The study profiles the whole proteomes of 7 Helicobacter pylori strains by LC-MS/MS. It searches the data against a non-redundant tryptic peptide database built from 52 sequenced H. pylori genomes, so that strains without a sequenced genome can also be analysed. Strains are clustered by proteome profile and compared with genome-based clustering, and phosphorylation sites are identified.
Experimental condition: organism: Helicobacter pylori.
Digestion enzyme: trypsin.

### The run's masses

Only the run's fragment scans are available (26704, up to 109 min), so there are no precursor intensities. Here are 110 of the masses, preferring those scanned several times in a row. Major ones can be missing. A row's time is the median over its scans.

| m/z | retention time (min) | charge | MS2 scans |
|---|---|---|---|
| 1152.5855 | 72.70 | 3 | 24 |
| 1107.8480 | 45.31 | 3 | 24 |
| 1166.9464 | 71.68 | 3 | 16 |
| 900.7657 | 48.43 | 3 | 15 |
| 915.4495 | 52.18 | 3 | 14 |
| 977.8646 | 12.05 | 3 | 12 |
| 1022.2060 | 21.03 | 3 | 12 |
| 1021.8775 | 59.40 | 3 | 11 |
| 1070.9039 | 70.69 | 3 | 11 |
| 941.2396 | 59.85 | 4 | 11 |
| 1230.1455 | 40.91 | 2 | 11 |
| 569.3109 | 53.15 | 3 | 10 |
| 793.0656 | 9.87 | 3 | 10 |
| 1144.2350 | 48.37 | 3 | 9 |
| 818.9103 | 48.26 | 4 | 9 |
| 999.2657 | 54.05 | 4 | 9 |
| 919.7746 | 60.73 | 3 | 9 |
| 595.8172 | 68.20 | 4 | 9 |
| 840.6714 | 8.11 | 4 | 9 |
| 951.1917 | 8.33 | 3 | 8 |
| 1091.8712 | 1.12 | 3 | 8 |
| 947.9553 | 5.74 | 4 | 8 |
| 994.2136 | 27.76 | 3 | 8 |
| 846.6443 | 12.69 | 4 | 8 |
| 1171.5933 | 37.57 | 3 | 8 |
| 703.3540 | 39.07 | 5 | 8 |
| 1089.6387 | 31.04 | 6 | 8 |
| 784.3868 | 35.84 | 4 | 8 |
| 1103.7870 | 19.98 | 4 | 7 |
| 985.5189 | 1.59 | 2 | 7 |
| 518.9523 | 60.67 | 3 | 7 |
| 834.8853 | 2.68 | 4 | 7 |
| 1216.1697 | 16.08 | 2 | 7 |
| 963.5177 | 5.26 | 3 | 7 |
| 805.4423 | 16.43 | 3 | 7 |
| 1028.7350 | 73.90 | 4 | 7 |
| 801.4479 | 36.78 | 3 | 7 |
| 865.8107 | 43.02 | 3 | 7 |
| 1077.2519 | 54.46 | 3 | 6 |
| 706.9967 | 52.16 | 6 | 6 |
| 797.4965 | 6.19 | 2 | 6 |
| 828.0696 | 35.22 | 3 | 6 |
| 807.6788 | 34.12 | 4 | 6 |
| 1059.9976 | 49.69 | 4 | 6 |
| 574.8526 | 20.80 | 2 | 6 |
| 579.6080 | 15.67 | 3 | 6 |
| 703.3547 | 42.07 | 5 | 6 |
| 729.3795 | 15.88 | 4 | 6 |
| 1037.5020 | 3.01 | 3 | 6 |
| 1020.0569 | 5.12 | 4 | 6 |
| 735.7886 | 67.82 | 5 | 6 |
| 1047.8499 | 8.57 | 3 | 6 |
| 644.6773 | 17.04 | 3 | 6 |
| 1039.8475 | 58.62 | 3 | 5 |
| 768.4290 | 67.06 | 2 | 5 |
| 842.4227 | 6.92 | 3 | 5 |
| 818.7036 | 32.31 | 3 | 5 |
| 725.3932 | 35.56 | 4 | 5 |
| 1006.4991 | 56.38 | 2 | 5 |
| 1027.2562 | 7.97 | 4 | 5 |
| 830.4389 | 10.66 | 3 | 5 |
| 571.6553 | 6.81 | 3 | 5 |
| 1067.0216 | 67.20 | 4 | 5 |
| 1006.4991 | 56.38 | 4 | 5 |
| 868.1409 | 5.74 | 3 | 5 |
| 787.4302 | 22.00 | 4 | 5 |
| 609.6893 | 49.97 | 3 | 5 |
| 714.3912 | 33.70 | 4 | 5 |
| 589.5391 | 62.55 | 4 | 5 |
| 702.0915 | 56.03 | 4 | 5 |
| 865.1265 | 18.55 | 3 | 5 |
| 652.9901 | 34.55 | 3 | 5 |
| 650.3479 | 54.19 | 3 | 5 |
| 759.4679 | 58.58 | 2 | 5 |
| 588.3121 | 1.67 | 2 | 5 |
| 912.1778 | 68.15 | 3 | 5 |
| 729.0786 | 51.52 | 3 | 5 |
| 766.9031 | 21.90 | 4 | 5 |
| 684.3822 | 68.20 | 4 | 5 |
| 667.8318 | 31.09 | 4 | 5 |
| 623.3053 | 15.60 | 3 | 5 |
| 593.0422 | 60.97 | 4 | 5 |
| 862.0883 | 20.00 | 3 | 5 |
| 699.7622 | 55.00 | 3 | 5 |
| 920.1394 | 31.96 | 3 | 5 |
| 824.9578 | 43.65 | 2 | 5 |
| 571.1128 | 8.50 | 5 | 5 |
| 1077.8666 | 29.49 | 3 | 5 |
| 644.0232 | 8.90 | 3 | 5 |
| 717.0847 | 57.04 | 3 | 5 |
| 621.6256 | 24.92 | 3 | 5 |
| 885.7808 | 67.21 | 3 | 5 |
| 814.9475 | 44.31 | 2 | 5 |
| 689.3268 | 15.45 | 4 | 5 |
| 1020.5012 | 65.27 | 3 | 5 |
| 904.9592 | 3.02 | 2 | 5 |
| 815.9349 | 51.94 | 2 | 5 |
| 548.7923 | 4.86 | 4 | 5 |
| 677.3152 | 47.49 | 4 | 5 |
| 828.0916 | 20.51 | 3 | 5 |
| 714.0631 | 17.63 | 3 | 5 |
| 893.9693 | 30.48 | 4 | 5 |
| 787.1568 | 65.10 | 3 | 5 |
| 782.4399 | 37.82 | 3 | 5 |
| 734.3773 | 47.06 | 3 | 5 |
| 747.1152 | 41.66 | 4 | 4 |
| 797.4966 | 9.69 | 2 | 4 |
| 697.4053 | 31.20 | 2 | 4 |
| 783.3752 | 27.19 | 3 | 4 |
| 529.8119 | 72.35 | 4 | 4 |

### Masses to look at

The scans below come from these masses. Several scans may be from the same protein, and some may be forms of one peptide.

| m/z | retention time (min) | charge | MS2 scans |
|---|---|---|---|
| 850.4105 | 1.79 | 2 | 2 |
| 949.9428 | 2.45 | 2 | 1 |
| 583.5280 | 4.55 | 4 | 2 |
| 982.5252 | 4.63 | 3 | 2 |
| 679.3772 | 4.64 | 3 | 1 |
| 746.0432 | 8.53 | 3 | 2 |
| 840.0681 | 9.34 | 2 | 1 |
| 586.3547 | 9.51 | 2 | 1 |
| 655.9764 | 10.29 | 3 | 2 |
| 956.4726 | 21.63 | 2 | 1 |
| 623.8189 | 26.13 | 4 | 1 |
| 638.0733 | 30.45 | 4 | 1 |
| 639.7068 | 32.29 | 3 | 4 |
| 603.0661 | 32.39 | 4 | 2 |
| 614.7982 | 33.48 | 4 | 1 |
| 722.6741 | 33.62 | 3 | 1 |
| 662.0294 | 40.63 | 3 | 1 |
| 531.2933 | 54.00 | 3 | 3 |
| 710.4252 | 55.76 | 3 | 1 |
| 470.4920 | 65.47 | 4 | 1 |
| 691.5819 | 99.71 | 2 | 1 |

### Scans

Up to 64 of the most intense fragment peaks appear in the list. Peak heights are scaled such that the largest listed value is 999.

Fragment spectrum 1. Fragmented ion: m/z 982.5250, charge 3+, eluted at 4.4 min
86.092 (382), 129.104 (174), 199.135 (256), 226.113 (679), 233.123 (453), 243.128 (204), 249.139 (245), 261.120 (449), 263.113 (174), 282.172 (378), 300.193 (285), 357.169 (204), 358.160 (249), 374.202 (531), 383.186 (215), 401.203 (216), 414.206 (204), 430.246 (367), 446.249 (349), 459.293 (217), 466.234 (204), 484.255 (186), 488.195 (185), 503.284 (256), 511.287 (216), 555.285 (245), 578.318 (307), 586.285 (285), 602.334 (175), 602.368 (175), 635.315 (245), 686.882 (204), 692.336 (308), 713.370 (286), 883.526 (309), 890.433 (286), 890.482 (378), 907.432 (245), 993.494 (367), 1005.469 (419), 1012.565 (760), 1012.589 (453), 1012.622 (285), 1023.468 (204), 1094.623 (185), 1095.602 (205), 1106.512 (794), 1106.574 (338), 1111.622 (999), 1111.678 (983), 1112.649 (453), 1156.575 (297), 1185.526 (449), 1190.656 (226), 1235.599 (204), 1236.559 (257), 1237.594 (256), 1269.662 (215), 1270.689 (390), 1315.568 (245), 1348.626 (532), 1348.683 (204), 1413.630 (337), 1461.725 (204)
Match: VVTLIGK(cam)DEVPYLILETDC(cam)QVGDIAK (prob. 0.45); or VVTLIGKD(cam)EVPYLILETDC(cam)QVGDIAK (prob. 0.25)
Too few site-determining ions to place the modification firmly.
Protein: Uncharacterized protein (HG562_05715, A0AAE7TRD6), if the peptide is right
Assigned peaks (best match): 129.104 [y1-H2O]; 282.172 [b3-H2O]; 300.193 [b3]; 374.202 [int PYL]; 446.249 [y4]; 503.284 [y5]; 602.334 [y6]; 713.370 [y7-NH3]; 883.526 [b8]; 890.433 [y8]; 1005.469 [y9]; 1012.565 [b9]; 1094.623 [b10-NH3]; 1106.512 [y10]; 1111.622 [b10]; 1190.656 [b11-H2O]; 1235.599 [y11]; 1348.626 [y12]; 1461.725 [y13]

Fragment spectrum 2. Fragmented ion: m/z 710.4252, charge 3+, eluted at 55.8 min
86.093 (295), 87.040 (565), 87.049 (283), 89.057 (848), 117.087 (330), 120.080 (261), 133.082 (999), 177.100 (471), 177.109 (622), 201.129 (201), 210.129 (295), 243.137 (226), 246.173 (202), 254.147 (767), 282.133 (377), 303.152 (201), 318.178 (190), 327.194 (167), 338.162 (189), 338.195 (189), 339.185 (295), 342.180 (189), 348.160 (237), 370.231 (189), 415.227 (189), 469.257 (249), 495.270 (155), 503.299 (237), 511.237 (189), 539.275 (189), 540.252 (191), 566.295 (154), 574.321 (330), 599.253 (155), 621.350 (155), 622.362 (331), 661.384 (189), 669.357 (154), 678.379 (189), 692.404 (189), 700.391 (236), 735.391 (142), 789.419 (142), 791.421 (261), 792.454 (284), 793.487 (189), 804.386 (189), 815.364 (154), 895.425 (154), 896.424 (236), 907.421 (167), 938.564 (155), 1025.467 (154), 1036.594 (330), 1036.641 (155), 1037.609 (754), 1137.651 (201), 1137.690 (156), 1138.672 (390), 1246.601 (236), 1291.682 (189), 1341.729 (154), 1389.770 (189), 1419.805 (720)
Match: unassigned

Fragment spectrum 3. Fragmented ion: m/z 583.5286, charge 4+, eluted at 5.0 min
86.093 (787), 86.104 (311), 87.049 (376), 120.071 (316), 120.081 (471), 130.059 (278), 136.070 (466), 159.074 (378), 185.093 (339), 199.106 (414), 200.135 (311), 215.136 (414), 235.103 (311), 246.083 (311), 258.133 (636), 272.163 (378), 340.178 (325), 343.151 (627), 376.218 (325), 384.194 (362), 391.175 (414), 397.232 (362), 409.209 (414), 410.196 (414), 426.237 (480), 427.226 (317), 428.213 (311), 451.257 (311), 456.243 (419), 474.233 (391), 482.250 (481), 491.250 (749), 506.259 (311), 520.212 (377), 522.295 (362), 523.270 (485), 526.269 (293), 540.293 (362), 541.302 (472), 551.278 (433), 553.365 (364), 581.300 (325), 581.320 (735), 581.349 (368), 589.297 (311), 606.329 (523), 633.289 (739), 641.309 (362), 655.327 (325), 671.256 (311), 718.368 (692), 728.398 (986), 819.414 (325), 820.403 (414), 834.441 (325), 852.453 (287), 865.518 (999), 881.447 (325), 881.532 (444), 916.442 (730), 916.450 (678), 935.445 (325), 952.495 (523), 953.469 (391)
Match: no confident match

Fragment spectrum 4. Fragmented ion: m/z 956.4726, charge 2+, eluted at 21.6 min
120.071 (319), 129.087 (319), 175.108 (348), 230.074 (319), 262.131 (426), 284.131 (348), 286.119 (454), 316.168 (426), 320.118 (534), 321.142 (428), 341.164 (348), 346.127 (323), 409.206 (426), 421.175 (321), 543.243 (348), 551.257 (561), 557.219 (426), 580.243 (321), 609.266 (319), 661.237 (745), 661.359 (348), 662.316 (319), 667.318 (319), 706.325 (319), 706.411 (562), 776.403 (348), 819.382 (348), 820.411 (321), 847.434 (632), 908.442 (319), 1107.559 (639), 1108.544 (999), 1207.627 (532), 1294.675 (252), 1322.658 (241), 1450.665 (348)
Match: no reliable match

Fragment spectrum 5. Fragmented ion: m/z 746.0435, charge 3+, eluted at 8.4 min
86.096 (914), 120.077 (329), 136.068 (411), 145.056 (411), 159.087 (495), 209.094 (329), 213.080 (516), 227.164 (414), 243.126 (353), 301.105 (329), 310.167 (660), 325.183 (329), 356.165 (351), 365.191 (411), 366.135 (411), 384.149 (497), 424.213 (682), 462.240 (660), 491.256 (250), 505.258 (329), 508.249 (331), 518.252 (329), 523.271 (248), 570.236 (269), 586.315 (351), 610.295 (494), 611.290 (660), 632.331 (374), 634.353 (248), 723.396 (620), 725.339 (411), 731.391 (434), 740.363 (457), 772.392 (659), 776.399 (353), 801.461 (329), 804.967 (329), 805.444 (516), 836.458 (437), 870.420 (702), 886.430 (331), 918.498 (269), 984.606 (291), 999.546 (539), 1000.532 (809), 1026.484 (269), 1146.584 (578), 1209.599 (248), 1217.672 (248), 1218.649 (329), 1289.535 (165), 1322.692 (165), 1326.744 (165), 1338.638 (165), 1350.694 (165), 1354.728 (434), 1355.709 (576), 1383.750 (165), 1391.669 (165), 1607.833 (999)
Match: N(deam)GQTINPGVHAFYIIWNYK (prob. 0.75); or NGQTIN(deam)PGVHAFYIIWNYK (prob. 0.10)
Protein: Outer membrane beta-barrel protein HofF (hofF, A0ABD7CCT8)
Assigned peaks (best match): 86.096 [L/I immonium]; 145.056 [a2]; 301.105 [b3]; 310.167 [y2]; 325.183 [int INP]; 356.165 [int HAF]; 365.191 [int GVHA]; 384.149 [b4-H2O]; 424.213 [y3]; 462.240 [int PGVHA]; 610.295 [y4]; 611.290 [b6-H2O]; 723.396 [y5]; 740.363 [parent-NH3 3+]; 836.458 [y6]; 999.546 [y7]; 1146.584 [y8]; 1217.672 [y9]; 1354.728 [y10]; 1607.833 [y13]

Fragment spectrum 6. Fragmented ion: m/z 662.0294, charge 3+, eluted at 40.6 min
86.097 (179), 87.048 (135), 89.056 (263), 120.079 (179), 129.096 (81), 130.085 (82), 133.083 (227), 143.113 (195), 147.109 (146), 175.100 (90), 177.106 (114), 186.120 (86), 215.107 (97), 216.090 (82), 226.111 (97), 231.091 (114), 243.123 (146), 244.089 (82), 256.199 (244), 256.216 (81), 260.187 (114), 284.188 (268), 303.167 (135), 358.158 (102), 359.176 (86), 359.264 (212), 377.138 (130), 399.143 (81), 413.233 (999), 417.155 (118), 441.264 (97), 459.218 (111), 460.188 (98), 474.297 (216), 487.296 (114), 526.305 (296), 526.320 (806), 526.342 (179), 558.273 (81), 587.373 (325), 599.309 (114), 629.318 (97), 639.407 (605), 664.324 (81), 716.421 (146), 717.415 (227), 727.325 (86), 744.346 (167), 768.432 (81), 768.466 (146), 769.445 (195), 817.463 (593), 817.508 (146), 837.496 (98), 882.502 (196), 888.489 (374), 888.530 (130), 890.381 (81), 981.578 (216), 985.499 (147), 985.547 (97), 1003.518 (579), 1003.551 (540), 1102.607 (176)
Match: (cam)-IIELLENVDATEIDVLK (prob. 0.75)
Protein: Phosphoenolpyruvate synthase (ppsA, P56070), if the peptide is right
Assigned peaks: 86.097 [L/I immonium]; 130.085 [y1-NH3]; 143.113 [a1]; 147.109 [y1]; 244.089 [int EN]; 256.199 [a2]; 260.187 [y2]; 284.188 [b2]; 358.158 [int EID]; 359.264 [y3]; 413.233 [b3]; 417.155 [int DATE]; 441.264 [int IDVL]; 474.297 [y4]; 526.320 [b4]; 587.373 [y5]; 639.407 [b5]; 664.324 [y12-H2O 2+]; 716.421 [y6]; 768.466 [b6]; 817.463 [y7]; 882.502 [b7]; 888.489 [y8]; 981.578 [b8]; 985.499 [y9-H2O]; 1003.518 [y9]; 1102.607 [y10]

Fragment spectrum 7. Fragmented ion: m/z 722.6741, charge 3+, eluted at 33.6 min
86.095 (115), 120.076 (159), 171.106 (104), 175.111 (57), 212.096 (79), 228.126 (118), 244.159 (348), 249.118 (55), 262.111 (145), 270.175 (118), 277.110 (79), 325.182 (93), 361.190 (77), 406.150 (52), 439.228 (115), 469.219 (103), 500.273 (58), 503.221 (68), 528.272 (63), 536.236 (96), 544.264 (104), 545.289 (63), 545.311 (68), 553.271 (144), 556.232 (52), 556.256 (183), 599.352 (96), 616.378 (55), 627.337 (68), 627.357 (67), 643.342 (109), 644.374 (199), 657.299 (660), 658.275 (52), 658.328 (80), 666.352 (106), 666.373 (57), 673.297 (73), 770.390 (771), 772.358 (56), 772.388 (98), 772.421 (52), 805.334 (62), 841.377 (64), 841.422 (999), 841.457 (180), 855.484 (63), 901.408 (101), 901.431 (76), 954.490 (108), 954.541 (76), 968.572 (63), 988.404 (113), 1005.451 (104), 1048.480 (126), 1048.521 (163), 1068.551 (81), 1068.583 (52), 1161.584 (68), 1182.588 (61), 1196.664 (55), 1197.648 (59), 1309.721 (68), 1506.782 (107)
Match: WSDLGNFNALFEEVANDPK (prob. 0.90)
Protein: mannose-1-phosphate guanylyltransferase (HGK51_00215, A0ABD7CB59)
Assigned peaks: 86.095 [L/I immonium]; 544.264 [y5]; 643.342 [y6]; 673.297 [b6]; 772.388 [y7]; 901.431 [y8]; 988.404 [b9-NH3]; 1005.451 [b9]; 1048.480 [y9]; 1161.584 [y10]

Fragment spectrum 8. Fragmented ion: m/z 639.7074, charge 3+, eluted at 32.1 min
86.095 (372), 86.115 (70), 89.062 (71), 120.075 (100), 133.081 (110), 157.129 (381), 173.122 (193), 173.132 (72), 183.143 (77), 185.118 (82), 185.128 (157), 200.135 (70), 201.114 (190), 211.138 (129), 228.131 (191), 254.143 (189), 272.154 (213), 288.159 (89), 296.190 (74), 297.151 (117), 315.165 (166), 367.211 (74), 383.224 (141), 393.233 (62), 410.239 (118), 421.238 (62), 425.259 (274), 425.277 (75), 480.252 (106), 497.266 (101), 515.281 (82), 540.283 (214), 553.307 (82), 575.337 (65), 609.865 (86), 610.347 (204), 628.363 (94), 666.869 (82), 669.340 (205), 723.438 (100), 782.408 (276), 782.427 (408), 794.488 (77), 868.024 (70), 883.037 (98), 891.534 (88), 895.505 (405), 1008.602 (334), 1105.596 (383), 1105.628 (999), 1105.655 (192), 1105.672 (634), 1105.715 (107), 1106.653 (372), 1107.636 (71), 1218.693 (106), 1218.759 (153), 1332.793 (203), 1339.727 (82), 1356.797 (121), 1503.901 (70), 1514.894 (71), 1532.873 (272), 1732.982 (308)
Match: ALSLSLNLPLILEDHLR (prob. 0.99)
Protein: tRNA N6-adenosine threonylcarbamoyltransferase (tsaD, P55996)
Assigned peaks: 86.095 [L/I immonium]; 157.129 [a2]; 185.128 [b2]; 200.135 [int LN-CO]; 211.138 [int LP]; 228.131 [int LN]; 254.143 [b3-H2O]; 272.154 [b3]; 297.151 [int SLN-H2O]; 315.165 [int SLN]; 425.259 [y3]; 540.283 [y4]; 553.307 [y9 2+]; 609.865 [y10 2+]; 666.869 [y11 2+]; 669.340 [y5]; 723.438 [y12 2+]; 782.408 [y6]; 794.488 [b8-H2O]; 891.534 [b9-H2O]; 895.505 [y7]; 1008.602 [y8]; 1105.628 [y9]; 1218.693 [y10]; 1332.793 [y11]; 1514.894 [y13-H2O]; 1532.873 [y13]; 1732.982 [y15]

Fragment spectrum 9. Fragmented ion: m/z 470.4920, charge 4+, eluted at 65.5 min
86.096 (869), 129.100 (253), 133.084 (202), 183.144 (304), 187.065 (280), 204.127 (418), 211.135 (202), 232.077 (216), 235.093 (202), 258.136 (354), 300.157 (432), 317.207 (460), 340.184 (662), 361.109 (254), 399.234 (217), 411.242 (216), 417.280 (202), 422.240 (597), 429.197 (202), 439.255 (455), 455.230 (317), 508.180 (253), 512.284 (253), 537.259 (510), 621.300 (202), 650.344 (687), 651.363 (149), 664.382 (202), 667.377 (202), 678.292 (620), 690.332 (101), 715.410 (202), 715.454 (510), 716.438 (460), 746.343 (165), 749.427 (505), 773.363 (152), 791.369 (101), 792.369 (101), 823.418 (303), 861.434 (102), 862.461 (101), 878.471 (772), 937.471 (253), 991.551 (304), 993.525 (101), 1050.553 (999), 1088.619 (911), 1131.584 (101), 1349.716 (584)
Match: AC(cam)EFLGIPLEVLDFQK (prob. 0.99)
Protein: tRNA-specific 2-thiouridylase MnmA (mnmA, Q9ZJQ0)
Assigned peaks: 86.096 [L/I immonium]; 129.100 [y1-H2O]; 232.077 [b2]; 258.136 [y2-NH3]; 340.184 [int PLE]; 361.109 [b3]; 422.240 [y3]; 439.255 [int PLEV]; 508.180 [b4]; 537.259 [y4]; 650.344 [y5]; 678.292 [b6]; 749.427 [y6]; 773.363 [b7-H2O]; 791.369 [b7]; 792.369 [b7 13C]; 861.434 [y7-NH3]; 878.471 [y7]; 991.551 [y8]; 1088.619 [y9]

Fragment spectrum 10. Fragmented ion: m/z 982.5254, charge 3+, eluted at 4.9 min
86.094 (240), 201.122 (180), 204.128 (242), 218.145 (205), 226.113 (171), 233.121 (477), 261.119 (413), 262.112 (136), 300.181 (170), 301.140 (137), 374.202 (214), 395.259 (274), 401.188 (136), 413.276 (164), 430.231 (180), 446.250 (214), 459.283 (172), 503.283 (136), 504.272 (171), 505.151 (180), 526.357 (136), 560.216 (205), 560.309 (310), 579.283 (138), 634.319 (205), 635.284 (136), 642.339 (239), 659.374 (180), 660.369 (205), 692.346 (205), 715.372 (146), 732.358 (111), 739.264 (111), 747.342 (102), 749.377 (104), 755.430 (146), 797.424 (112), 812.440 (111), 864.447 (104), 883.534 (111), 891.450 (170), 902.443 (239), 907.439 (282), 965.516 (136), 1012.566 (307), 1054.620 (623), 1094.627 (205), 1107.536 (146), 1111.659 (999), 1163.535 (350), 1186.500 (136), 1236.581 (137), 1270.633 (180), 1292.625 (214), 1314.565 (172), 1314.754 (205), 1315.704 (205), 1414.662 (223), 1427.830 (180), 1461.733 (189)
Match: VVTLIGKDEVPYLILETDC(cam)QVGD(cam)IAK (prob. 0.30)
Protein: Uncharacterized protein (HG562_05715, A0AAE7TRD6), if the peptide is right
Assigned peaks: 86.094 [L/I immonium]; 201.122 [y2-NH3]; 218.145 [y2]; 300.181 [b3]; 374.202 [int PYL]; 395.259 [b4-H2O]; 413.276 [b4]; 503.283 [y4]; 526.357 [b5]; 560.309 [y5]; 642.339 [y6-NH3]; 659.374 [y6]; 883.534 [b16-NH3 2+]; 1054.620 [b10]; 1163.535 [y10]; 1292.625 [y11]; 1314.754 [b12]; 1427.830 [b13]

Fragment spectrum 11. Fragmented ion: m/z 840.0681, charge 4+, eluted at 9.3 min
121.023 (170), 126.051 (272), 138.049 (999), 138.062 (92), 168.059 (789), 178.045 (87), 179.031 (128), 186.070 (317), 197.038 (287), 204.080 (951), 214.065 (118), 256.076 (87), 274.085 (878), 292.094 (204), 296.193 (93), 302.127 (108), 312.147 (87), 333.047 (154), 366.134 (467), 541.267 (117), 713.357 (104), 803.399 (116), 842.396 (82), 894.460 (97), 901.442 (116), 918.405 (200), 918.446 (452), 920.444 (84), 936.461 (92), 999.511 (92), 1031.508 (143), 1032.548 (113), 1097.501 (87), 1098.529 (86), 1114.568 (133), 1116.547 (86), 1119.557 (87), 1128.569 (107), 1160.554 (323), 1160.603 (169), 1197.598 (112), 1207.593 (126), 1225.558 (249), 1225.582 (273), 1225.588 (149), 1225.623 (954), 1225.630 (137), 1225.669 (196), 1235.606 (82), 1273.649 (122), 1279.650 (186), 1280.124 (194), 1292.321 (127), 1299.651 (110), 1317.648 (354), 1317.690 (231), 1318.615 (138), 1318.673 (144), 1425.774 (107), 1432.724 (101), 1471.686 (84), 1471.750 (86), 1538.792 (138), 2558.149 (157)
Match: no reliable match

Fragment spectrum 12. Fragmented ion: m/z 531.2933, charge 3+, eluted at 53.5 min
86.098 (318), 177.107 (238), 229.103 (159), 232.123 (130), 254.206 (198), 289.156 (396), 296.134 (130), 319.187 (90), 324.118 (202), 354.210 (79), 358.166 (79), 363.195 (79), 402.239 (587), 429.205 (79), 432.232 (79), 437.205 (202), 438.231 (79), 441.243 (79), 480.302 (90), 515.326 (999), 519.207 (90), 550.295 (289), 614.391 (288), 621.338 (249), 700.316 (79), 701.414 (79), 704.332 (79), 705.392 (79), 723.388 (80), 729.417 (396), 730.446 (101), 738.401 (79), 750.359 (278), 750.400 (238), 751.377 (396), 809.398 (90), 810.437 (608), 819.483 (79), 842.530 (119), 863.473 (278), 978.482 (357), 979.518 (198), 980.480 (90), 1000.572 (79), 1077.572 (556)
Match: H(cam)ELIAEIDVLLGGR (prob. 0.45); or (cam)-HELIAEIDVLLGGR (prob. 0.20); or HE(cam)LIAEIDVLLGGR (prob. 0.10)
Too few site-determining ions to place the modification firmly.
Protein: ATP-dependent zinc metalloprotease FtsH (ftsH, P71408), if the peptide is right
Assigned peaks (best match): 86.098 [L/I immonium]; 289.156 [y3]; 296.134 [a2]; 324.118 [b2]; 402.239 [y4]; 432.232 [b7 2+]; 437.205 [b3]; 515.326 [y5]; 550.295 [b4]; 614.391 [y6]; 621.338 [b5]; 729.417 [y7]; 750.359 [b6]; 842.530 [y8]; 863.473 [b7]; 978.482 [b8]; 1077.572 [b9]

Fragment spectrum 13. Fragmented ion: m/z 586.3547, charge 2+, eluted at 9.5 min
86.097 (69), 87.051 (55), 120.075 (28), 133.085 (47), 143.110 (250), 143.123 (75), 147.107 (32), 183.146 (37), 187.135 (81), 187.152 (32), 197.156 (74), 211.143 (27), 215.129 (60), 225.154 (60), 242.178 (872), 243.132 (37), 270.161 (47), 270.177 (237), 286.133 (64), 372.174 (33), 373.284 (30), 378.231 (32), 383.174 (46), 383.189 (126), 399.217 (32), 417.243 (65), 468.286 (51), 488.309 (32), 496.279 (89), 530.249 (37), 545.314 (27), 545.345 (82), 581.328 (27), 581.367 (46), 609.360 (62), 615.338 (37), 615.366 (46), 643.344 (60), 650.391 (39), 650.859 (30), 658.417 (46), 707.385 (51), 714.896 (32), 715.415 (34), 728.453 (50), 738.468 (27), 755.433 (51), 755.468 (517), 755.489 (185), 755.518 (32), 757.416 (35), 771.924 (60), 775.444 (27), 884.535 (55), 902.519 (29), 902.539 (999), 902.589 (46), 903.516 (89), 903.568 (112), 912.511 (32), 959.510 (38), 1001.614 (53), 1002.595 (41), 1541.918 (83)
Match: (cam)-LVFPLGDLLK (prob. 0.85)
Protein: tRNA-specific 2-thiouridylase MnmA (mnmA, Q9ZJQ0)
Assigned peaks: 86.097 [L/I immonium]; 143.123 [a1]; 183.146 [int PL-CO]; 211.143 [int PL]; 242.178 [a2]; 270.177 [b2]; 373.284 [y3]; 378.231 [y7 2+]; 383.189 [int PLGD]; 417.243 [b3]; 488.309 [y4]; 496.279 [b4-H2O]; 545.314 [y5]; 609.360 [b5-H2O]; 658.417 [y6]; 738.468 [y7-NH3]; 755.468 [y7]; 884.535 [y8-H2O]; 902.539 [y8]; 912.511 [b8]; 1001.614 [y9]

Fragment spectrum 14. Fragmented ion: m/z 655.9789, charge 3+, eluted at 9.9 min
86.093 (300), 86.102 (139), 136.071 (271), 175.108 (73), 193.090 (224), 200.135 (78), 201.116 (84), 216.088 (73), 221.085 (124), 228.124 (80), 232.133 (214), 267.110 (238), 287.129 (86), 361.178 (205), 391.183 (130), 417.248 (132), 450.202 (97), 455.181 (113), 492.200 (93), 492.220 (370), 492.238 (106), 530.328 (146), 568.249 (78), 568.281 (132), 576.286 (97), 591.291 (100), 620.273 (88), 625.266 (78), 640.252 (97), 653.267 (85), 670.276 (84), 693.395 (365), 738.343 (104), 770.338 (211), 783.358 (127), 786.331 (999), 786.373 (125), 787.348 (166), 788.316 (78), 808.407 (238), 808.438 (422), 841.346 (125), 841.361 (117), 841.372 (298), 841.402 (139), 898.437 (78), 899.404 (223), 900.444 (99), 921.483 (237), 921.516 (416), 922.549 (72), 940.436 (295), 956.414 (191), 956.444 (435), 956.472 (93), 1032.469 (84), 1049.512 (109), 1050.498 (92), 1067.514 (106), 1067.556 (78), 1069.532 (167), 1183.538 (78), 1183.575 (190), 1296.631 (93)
Match: GYTNAYINLGIMYMEGR (prob. 0.99)
Protein: a variant or close relative of beta-lactamase (hp1117, A5JGH8)
Assigned peaks: 86.093 [L/I immonium]; 193.090 [a2]; 221.085 [b2]; 232.133 [y2]; 287.129 [int TNA]; 361.178 [y3]; 450.202 [y7 2+]; 492.220 [y4]; 653.267 [b6-NH3]; 670.276 [b6]; 783.358 [b7]; 786.331 [y6]; 787.348 [y6 13C]; 899.404 [y7]; 956.444 [y8]; 1049.512 [b10-H2O]; 1050.498 [b10-NH3]; 1067.514 [b10]; 1069.532 [y9]; 1183.575 [y10]; 1296.631 [y11]

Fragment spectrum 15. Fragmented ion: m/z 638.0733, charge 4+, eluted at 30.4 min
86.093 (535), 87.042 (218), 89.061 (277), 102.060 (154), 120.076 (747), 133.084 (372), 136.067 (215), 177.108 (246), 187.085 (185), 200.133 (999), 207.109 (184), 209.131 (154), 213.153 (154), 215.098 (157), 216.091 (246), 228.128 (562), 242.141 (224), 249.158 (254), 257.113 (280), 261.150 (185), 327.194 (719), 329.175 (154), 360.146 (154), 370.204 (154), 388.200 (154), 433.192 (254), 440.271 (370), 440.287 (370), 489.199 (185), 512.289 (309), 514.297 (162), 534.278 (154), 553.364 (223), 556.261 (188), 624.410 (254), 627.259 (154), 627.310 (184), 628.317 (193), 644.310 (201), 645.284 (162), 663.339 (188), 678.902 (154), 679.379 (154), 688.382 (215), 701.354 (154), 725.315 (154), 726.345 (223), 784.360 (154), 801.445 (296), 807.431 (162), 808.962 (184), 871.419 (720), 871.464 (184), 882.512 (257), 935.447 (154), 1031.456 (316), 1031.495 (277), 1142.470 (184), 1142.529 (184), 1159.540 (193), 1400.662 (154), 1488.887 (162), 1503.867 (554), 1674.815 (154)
Match: (cam)-GLVLIAFSQYLQQC(cam)PFDEHVK (prob. 0.75)
Protein: Albumin (ALB, P02769, Bos taurus), a common contaminant, if the peptide is right
Assigned peaks: 200.133 [a2]; 228.128 [b2]; 327.194 [b3]; 370.204 [int LQQ]; 440.287 [b4]; 489.199 [int PFDE]; 512.289 [y4]; 553.364 [b5]; 624.410 [b6]; 627.310 [y5]; 644.310 [y10 2+]; 725.315 [int PFDEHV]; 871.419 [y7]; 1031.456 [y8]; 1142.470 [y9-NH3]; 1159.540 [y9]; 1400.662 [y11]; 1674.815 [y13-NH3]

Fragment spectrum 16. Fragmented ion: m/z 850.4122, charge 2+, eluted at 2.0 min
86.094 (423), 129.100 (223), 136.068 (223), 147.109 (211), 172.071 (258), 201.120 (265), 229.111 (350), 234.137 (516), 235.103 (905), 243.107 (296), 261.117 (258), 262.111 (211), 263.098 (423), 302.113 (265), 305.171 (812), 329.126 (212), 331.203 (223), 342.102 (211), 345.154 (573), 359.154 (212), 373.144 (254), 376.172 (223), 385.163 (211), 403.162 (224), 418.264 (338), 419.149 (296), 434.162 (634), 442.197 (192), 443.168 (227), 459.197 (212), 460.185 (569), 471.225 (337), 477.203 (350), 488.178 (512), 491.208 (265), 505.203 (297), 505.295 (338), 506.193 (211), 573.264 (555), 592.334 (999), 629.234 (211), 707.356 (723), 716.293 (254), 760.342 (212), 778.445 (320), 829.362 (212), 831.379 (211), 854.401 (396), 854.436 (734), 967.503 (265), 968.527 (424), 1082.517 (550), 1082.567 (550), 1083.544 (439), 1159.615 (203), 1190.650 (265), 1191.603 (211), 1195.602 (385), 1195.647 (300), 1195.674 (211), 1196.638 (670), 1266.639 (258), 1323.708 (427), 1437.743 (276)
Match: DFNGALDLFDSSIASK (prob. 0.99)
Protein: Anaphase-promoting protein (F7218_03060, A0A7K1NZI2)
Assigned peaks: 86.094 [L/I immonium]; 129.100 [y1-H2O]; 147.109 [y1]; 172.071 [int NG]; 201.120 [int SI]; 234.137 [y2]; 235.103 [a2]; 243.107 [int NGA]; 263.098 [b2]; 305.171 [y3]; 418.264 [y4]; 434.162 [b4]; 477.203 [a5]; 488.178 [b5-NH3]; 491.208 [int DLFD]; 505.203 [b5]; 505.295 [y5]; 592.334 [y6]; 707.356 [y7]; 716.293 [b7-NH3]; 829.362 [b8-NH3]; 854.436 [y8]; 967.503 [y9]; 1082.517 [y10]; 1195.602 [y11]; 1266.639 [y12]; 1323.708 [y13]; 1437.743 [y14]

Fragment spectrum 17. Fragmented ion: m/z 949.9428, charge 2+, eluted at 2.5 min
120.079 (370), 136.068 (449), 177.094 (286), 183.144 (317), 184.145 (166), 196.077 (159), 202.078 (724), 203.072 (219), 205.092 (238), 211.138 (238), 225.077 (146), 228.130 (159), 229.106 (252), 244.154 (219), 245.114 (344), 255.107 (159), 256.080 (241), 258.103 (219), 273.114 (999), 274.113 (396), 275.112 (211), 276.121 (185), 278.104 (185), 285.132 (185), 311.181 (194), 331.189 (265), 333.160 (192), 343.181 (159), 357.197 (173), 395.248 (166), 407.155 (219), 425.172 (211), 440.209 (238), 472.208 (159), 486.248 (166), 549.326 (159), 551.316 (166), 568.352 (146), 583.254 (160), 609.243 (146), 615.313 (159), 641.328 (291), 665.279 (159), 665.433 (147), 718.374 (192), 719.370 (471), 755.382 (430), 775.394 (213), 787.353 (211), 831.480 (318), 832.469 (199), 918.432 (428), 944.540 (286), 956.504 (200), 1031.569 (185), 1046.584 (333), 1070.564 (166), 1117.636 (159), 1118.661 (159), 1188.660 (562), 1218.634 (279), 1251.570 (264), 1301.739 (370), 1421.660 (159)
Match: GFAYNEWLYNFYSPK (prob. 0.90)
Protein: Outer membrane beta-barrel protein HofF (hofF, A0ABD7CCT8)
Assigned peaks: 120.079 [F immonium]; 205.092 [b2]; 331.189 [y3]; 641.328 [y5]; 665.279 [b6-NH3]; 755.382 [y6]; 918.432 [y7]

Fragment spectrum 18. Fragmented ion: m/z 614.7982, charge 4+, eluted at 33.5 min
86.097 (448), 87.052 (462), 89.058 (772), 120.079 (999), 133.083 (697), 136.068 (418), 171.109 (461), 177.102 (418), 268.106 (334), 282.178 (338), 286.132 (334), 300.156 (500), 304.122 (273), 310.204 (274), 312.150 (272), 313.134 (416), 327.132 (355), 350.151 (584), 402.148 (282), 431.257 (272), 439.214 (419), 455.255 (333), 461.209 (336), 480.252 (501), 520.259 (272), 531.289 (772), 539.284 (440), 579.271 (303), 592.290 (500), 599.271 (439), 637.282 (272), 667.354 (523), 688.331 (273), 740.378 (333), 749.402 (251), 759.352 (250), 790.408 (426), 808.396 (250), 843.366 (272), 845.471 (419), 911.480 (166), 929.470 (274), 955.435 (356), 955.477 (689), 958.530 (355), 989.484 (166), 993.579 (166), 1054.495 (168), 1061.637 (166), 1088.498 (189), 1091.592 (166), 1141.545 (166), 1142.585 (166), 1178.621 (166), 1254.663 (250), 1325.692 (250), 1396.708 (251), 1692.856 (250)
Match: not identified

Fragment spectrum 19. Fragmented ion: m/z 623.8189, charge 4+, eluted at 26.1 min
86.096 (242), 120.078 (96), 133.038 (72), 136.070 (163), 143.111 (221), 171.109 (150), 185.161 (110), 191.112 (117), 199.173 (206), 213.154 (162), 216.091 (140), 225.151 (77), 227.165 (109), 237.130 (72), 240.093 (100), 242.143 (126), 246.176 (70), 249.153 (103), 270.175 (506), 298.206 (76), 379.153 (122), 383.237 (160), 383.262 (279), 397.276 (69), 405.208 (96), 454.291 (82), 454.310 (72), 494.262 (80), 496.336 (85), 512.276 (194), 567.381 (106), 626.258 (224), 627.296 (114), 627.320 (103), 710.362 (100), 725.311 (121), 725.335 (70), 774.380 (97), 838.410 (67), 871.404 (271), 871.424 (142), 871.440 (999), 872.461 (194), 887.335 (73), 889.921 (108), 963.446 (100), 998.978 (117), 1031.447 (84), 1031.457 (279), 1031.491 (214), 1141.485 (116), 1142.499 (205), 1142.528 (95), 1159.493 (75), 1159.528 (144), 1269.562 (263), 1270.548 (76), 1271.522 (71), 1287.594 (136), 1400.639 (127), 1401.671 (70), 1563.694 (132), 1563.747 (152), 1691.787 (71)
Match: GLVLIAFSQYLQQC(cam)PFDEHVK (prob. 0.99)
Protein: Albumin (ALB, P02769, Bos taurus), a common contaminant
Assigned peaks: 86.096 [L/I immonium]; 120.078 [F immonium]; 171.109 [b2]; 185.161 [int LV-CO]; 213.154 [int LV]; 237.130 [int HV]; 246.176 [y2]; 270.175 [b3]; 298.206 [int LIA]; 379.153 [int SQY]; 383.237 [y3]; 383.262 [b4]; 397.276 [int VLIA]; 405.208 [int QYL]; 494.262 [y4-H2O]; 496.336 [b5]; 512.276 [y4]; 567.381 [b6]; 626.258 [int PFDEH]; 627.320 [y5]; 725.311 [int PFDEHV]; 774.380 [y6]; 871.424 [y7]; 889.921 [y14 2+]; 963.446 [y15 2+]; 998.978 [y16 2+]; 1031.457 [y8]; 1141.485 [y9-H2O]; 1142.499 [y9-NH3]; 1159.528 [y9]; 1269.562 [y10-H2O]; 1270.548 [y10-NH3]; 1287.594 [y10]; 1400.639 [y11]; 1563.747 [y12]; 1691.787 [y13]

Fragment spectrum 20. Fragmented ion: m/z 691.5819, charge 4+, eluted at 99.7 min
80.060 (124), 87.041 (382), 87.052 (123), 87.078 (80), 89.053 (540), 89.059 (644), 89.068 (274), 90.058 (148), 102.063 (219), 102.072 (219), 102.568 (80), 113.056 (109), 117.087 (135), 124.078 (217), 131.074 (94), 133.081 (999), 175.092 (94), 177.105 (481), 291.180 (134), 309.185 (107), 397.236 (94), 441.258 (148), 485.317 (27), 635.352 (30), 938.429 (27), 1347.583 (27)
Match: not identified

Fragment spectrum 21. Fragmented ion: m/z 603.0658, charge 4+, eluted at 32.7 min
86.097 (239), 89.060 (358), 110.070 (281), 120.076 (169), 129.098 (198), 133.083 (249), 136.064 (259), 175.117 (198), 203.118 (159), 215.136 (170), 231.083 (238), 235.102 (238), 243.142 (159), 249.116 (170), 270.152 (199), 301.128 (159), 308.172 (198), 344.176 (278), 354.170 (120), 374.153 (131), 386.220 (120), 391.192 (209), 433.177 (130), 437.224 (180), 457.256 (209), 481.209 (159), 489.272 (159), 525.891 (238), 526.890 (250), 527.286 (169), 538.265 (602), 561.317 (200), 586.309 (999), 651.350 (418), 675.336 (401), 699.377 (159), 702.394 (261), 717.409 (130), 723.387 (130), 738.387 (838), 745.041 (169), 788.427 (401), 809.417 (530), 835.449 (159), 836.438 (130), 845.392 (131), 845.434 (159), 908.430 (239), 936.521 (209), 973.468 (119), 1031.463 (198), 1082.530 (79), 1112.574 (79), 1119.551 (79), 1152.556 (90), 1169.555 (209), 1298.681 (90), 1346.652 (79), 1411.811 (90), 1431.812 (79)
Match: (cam)-GKTELIHYIKSC(cam)LASLFTDR (prob. 0.60); or GK(cam)TELIHYIKSC(cam)LASLFTDR (prob. 0.10)
Too few site-determining ions to place the modification firmly.
Protein: Phosphoenolpyruvate synthase (ppsA, P56070), if the peptide is right
Assigned peaks (best match): 86.097 [L/I immonium]; 110.070 [H immonium]; 175.117 [y1]; 243.142 [b2]; 301.128 [int HY]; 344.176 [int TEL]; 374.153 [y3-NH3]; 391.192 [y3]; 457.256 [int TELI]; 538.265 [y4]; 586.309 [b5]; 651.350 [y5]; 699.377 [b6]; 738.387 [y6]; 809.417 [y7]; 836.438 [b7]; 936.521 [b16 2+]; 1082.530 [y9]; 1112.574 [b9]; 1152.556 [y10-NH3]; 1169.555 [y10]

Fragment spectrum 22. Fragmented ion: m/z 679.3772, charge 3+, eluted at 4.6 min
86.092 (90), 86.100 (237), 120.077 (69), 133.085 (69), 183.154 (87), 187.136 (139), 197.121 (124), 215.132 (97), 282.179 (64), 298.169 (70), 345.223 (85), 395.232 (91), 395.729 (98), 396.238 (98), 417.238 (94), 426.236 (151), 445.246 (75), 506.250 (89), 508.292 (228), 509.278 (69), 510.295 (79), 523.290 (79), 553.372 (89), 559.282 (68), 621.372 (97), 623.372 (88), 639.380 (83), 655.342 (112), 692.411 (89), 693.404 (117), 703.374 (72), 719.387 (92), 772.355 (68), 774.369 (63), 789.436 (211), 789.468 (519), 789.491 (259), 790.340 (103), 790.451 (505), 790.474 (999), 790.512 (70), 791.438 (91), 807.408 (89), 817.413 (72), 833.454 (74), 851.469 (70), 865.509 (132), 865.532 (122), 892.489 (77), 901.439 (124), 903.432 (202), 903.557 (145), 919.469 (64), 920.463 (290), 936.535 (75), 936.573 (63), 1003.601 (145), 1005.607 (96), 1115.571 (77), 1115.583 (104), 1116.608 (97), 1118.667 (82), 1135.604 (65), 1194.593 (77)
Match: TLYQNEGIITLPALYLGR via the M+1 peak (prob. 0.85)
Protein: Succinyldiaminopimelate transaminase (HG562_03775, A0AAE7PJJ4)
Assigned peaks: 197.121 [b2-H2O]; 215.132 [b2]; 282.179 [int LPA]; 345.223 [y3]; 395.232 [y7 2+]; 395.729 [y7 2+ 13C]; 396.238 [y7 2+ 13C2]; 445.246 [int PALY]; 506.250 [b4]; 508.292 [y4]; 621.372 [y5]; 692.411 [y6]; 693.404 [y6 13C]; 789.468 [y7]; 901.439 [b8-H2O]; 919.469 [b8]; 920.463 [b8 13C]; 1003.601 [y9]; 1115.571 [b10-H2O]

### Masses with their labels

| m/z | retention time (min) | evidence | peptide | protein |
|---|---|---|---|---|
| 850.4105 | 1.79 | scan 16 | DFNGALDLFDSSIASK | Anaphase-promoting protein (A0A7K1NZI2) |
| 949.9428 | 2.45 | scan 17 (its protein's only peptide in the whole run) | GFAYNEWLYNFYSPK | hofF (rests on one peptide) |
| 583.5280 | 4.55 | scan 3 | no label | - |
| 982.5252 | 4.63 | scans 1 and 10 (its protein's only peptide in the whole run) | VVTLIGK(cam)DEVPYLILETDC(cam)QVGDIAK (only a guess) | Uncharacterized protein (A0AAE7TRD6), if the peptide is right (rests on one peptide) |
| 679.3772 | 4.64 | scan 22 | TLYQNEGIITLPALYLGR via the M+1 peak | Succinyldiaminopimelate transaminase (A0AAE7PJJ4) |
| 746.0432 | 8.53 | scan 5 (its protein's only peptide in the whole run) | N(deam)GQTINPGVHAFYIIWNYK (uncertain) | hofF (rests on one peptide) |
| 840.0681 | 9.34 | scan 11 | no label | - |
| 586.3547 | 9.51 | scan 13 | (cam)-LVFPLGDLLK | mnmA |
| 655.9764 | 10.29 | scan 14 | GYTNAYINLGIMYMEGR | a variant or close relative of beta-lactamase (A5JGH8) |
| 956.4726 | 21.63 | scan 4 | no label | - |
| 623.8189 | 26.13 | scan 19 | GLVLIAFSQYLQQC(cam)PFDEHVK | ALB of Bos taurus, a contaminant |
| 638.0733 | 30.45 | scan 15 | (cam)-GLVLIAFSQYLQQC(cam)PFDEHVK (uncertain) | ALB of Bos taurus, a contaminant, if the peptide is right |
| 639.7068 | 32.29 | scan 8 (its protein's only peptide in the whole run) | ALSLSLNLPLILEDHLR | tsaD (rests on one peptide) |
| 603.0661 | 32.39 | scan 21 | (cam)-GKTELIHYIKSC(cam)LASLFTDR (uncertain) | ppsA, if the peptide is right |
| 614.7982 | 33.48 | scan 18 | no label | - |
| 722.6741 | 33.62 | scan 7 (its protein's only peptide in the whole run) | WSDLGNFNALFEEVANDPK | mannose-1-phosphate guanylyltransferase (A0ABD7CB59) (rests on one peptide) |
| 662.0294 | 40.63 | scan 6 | (cam)-IIELLENVDATEIDVLK (uncertain) | ppsA, if the peptide is right |
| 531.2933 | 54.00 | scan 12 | H(cam)ELIAEIDVLLGGR (only a guess) | ftsH, if the peptide is right |
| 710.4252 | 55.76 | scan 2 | no label | - |
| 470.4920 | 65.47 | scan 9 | AC(cam)EFLGIPLEVLDFQK | mnmA |
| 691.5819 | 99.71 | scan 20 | no label | - |

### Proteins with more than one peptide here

- Scans 5 and 17: 2 peptides of Outer membrane beta-barrel protein HofF (hofF, A0ABD7CCT8). These scans cover residues 240-254 and 260-278 of its 499 residues.
- Scans 9 and 13: 2 peptides of tRNA-specific 2-thiouridylase MnmA (mnmA, Q9ZJQ0). These scans cover residues 51-66 and 155-164 of its 342 residues.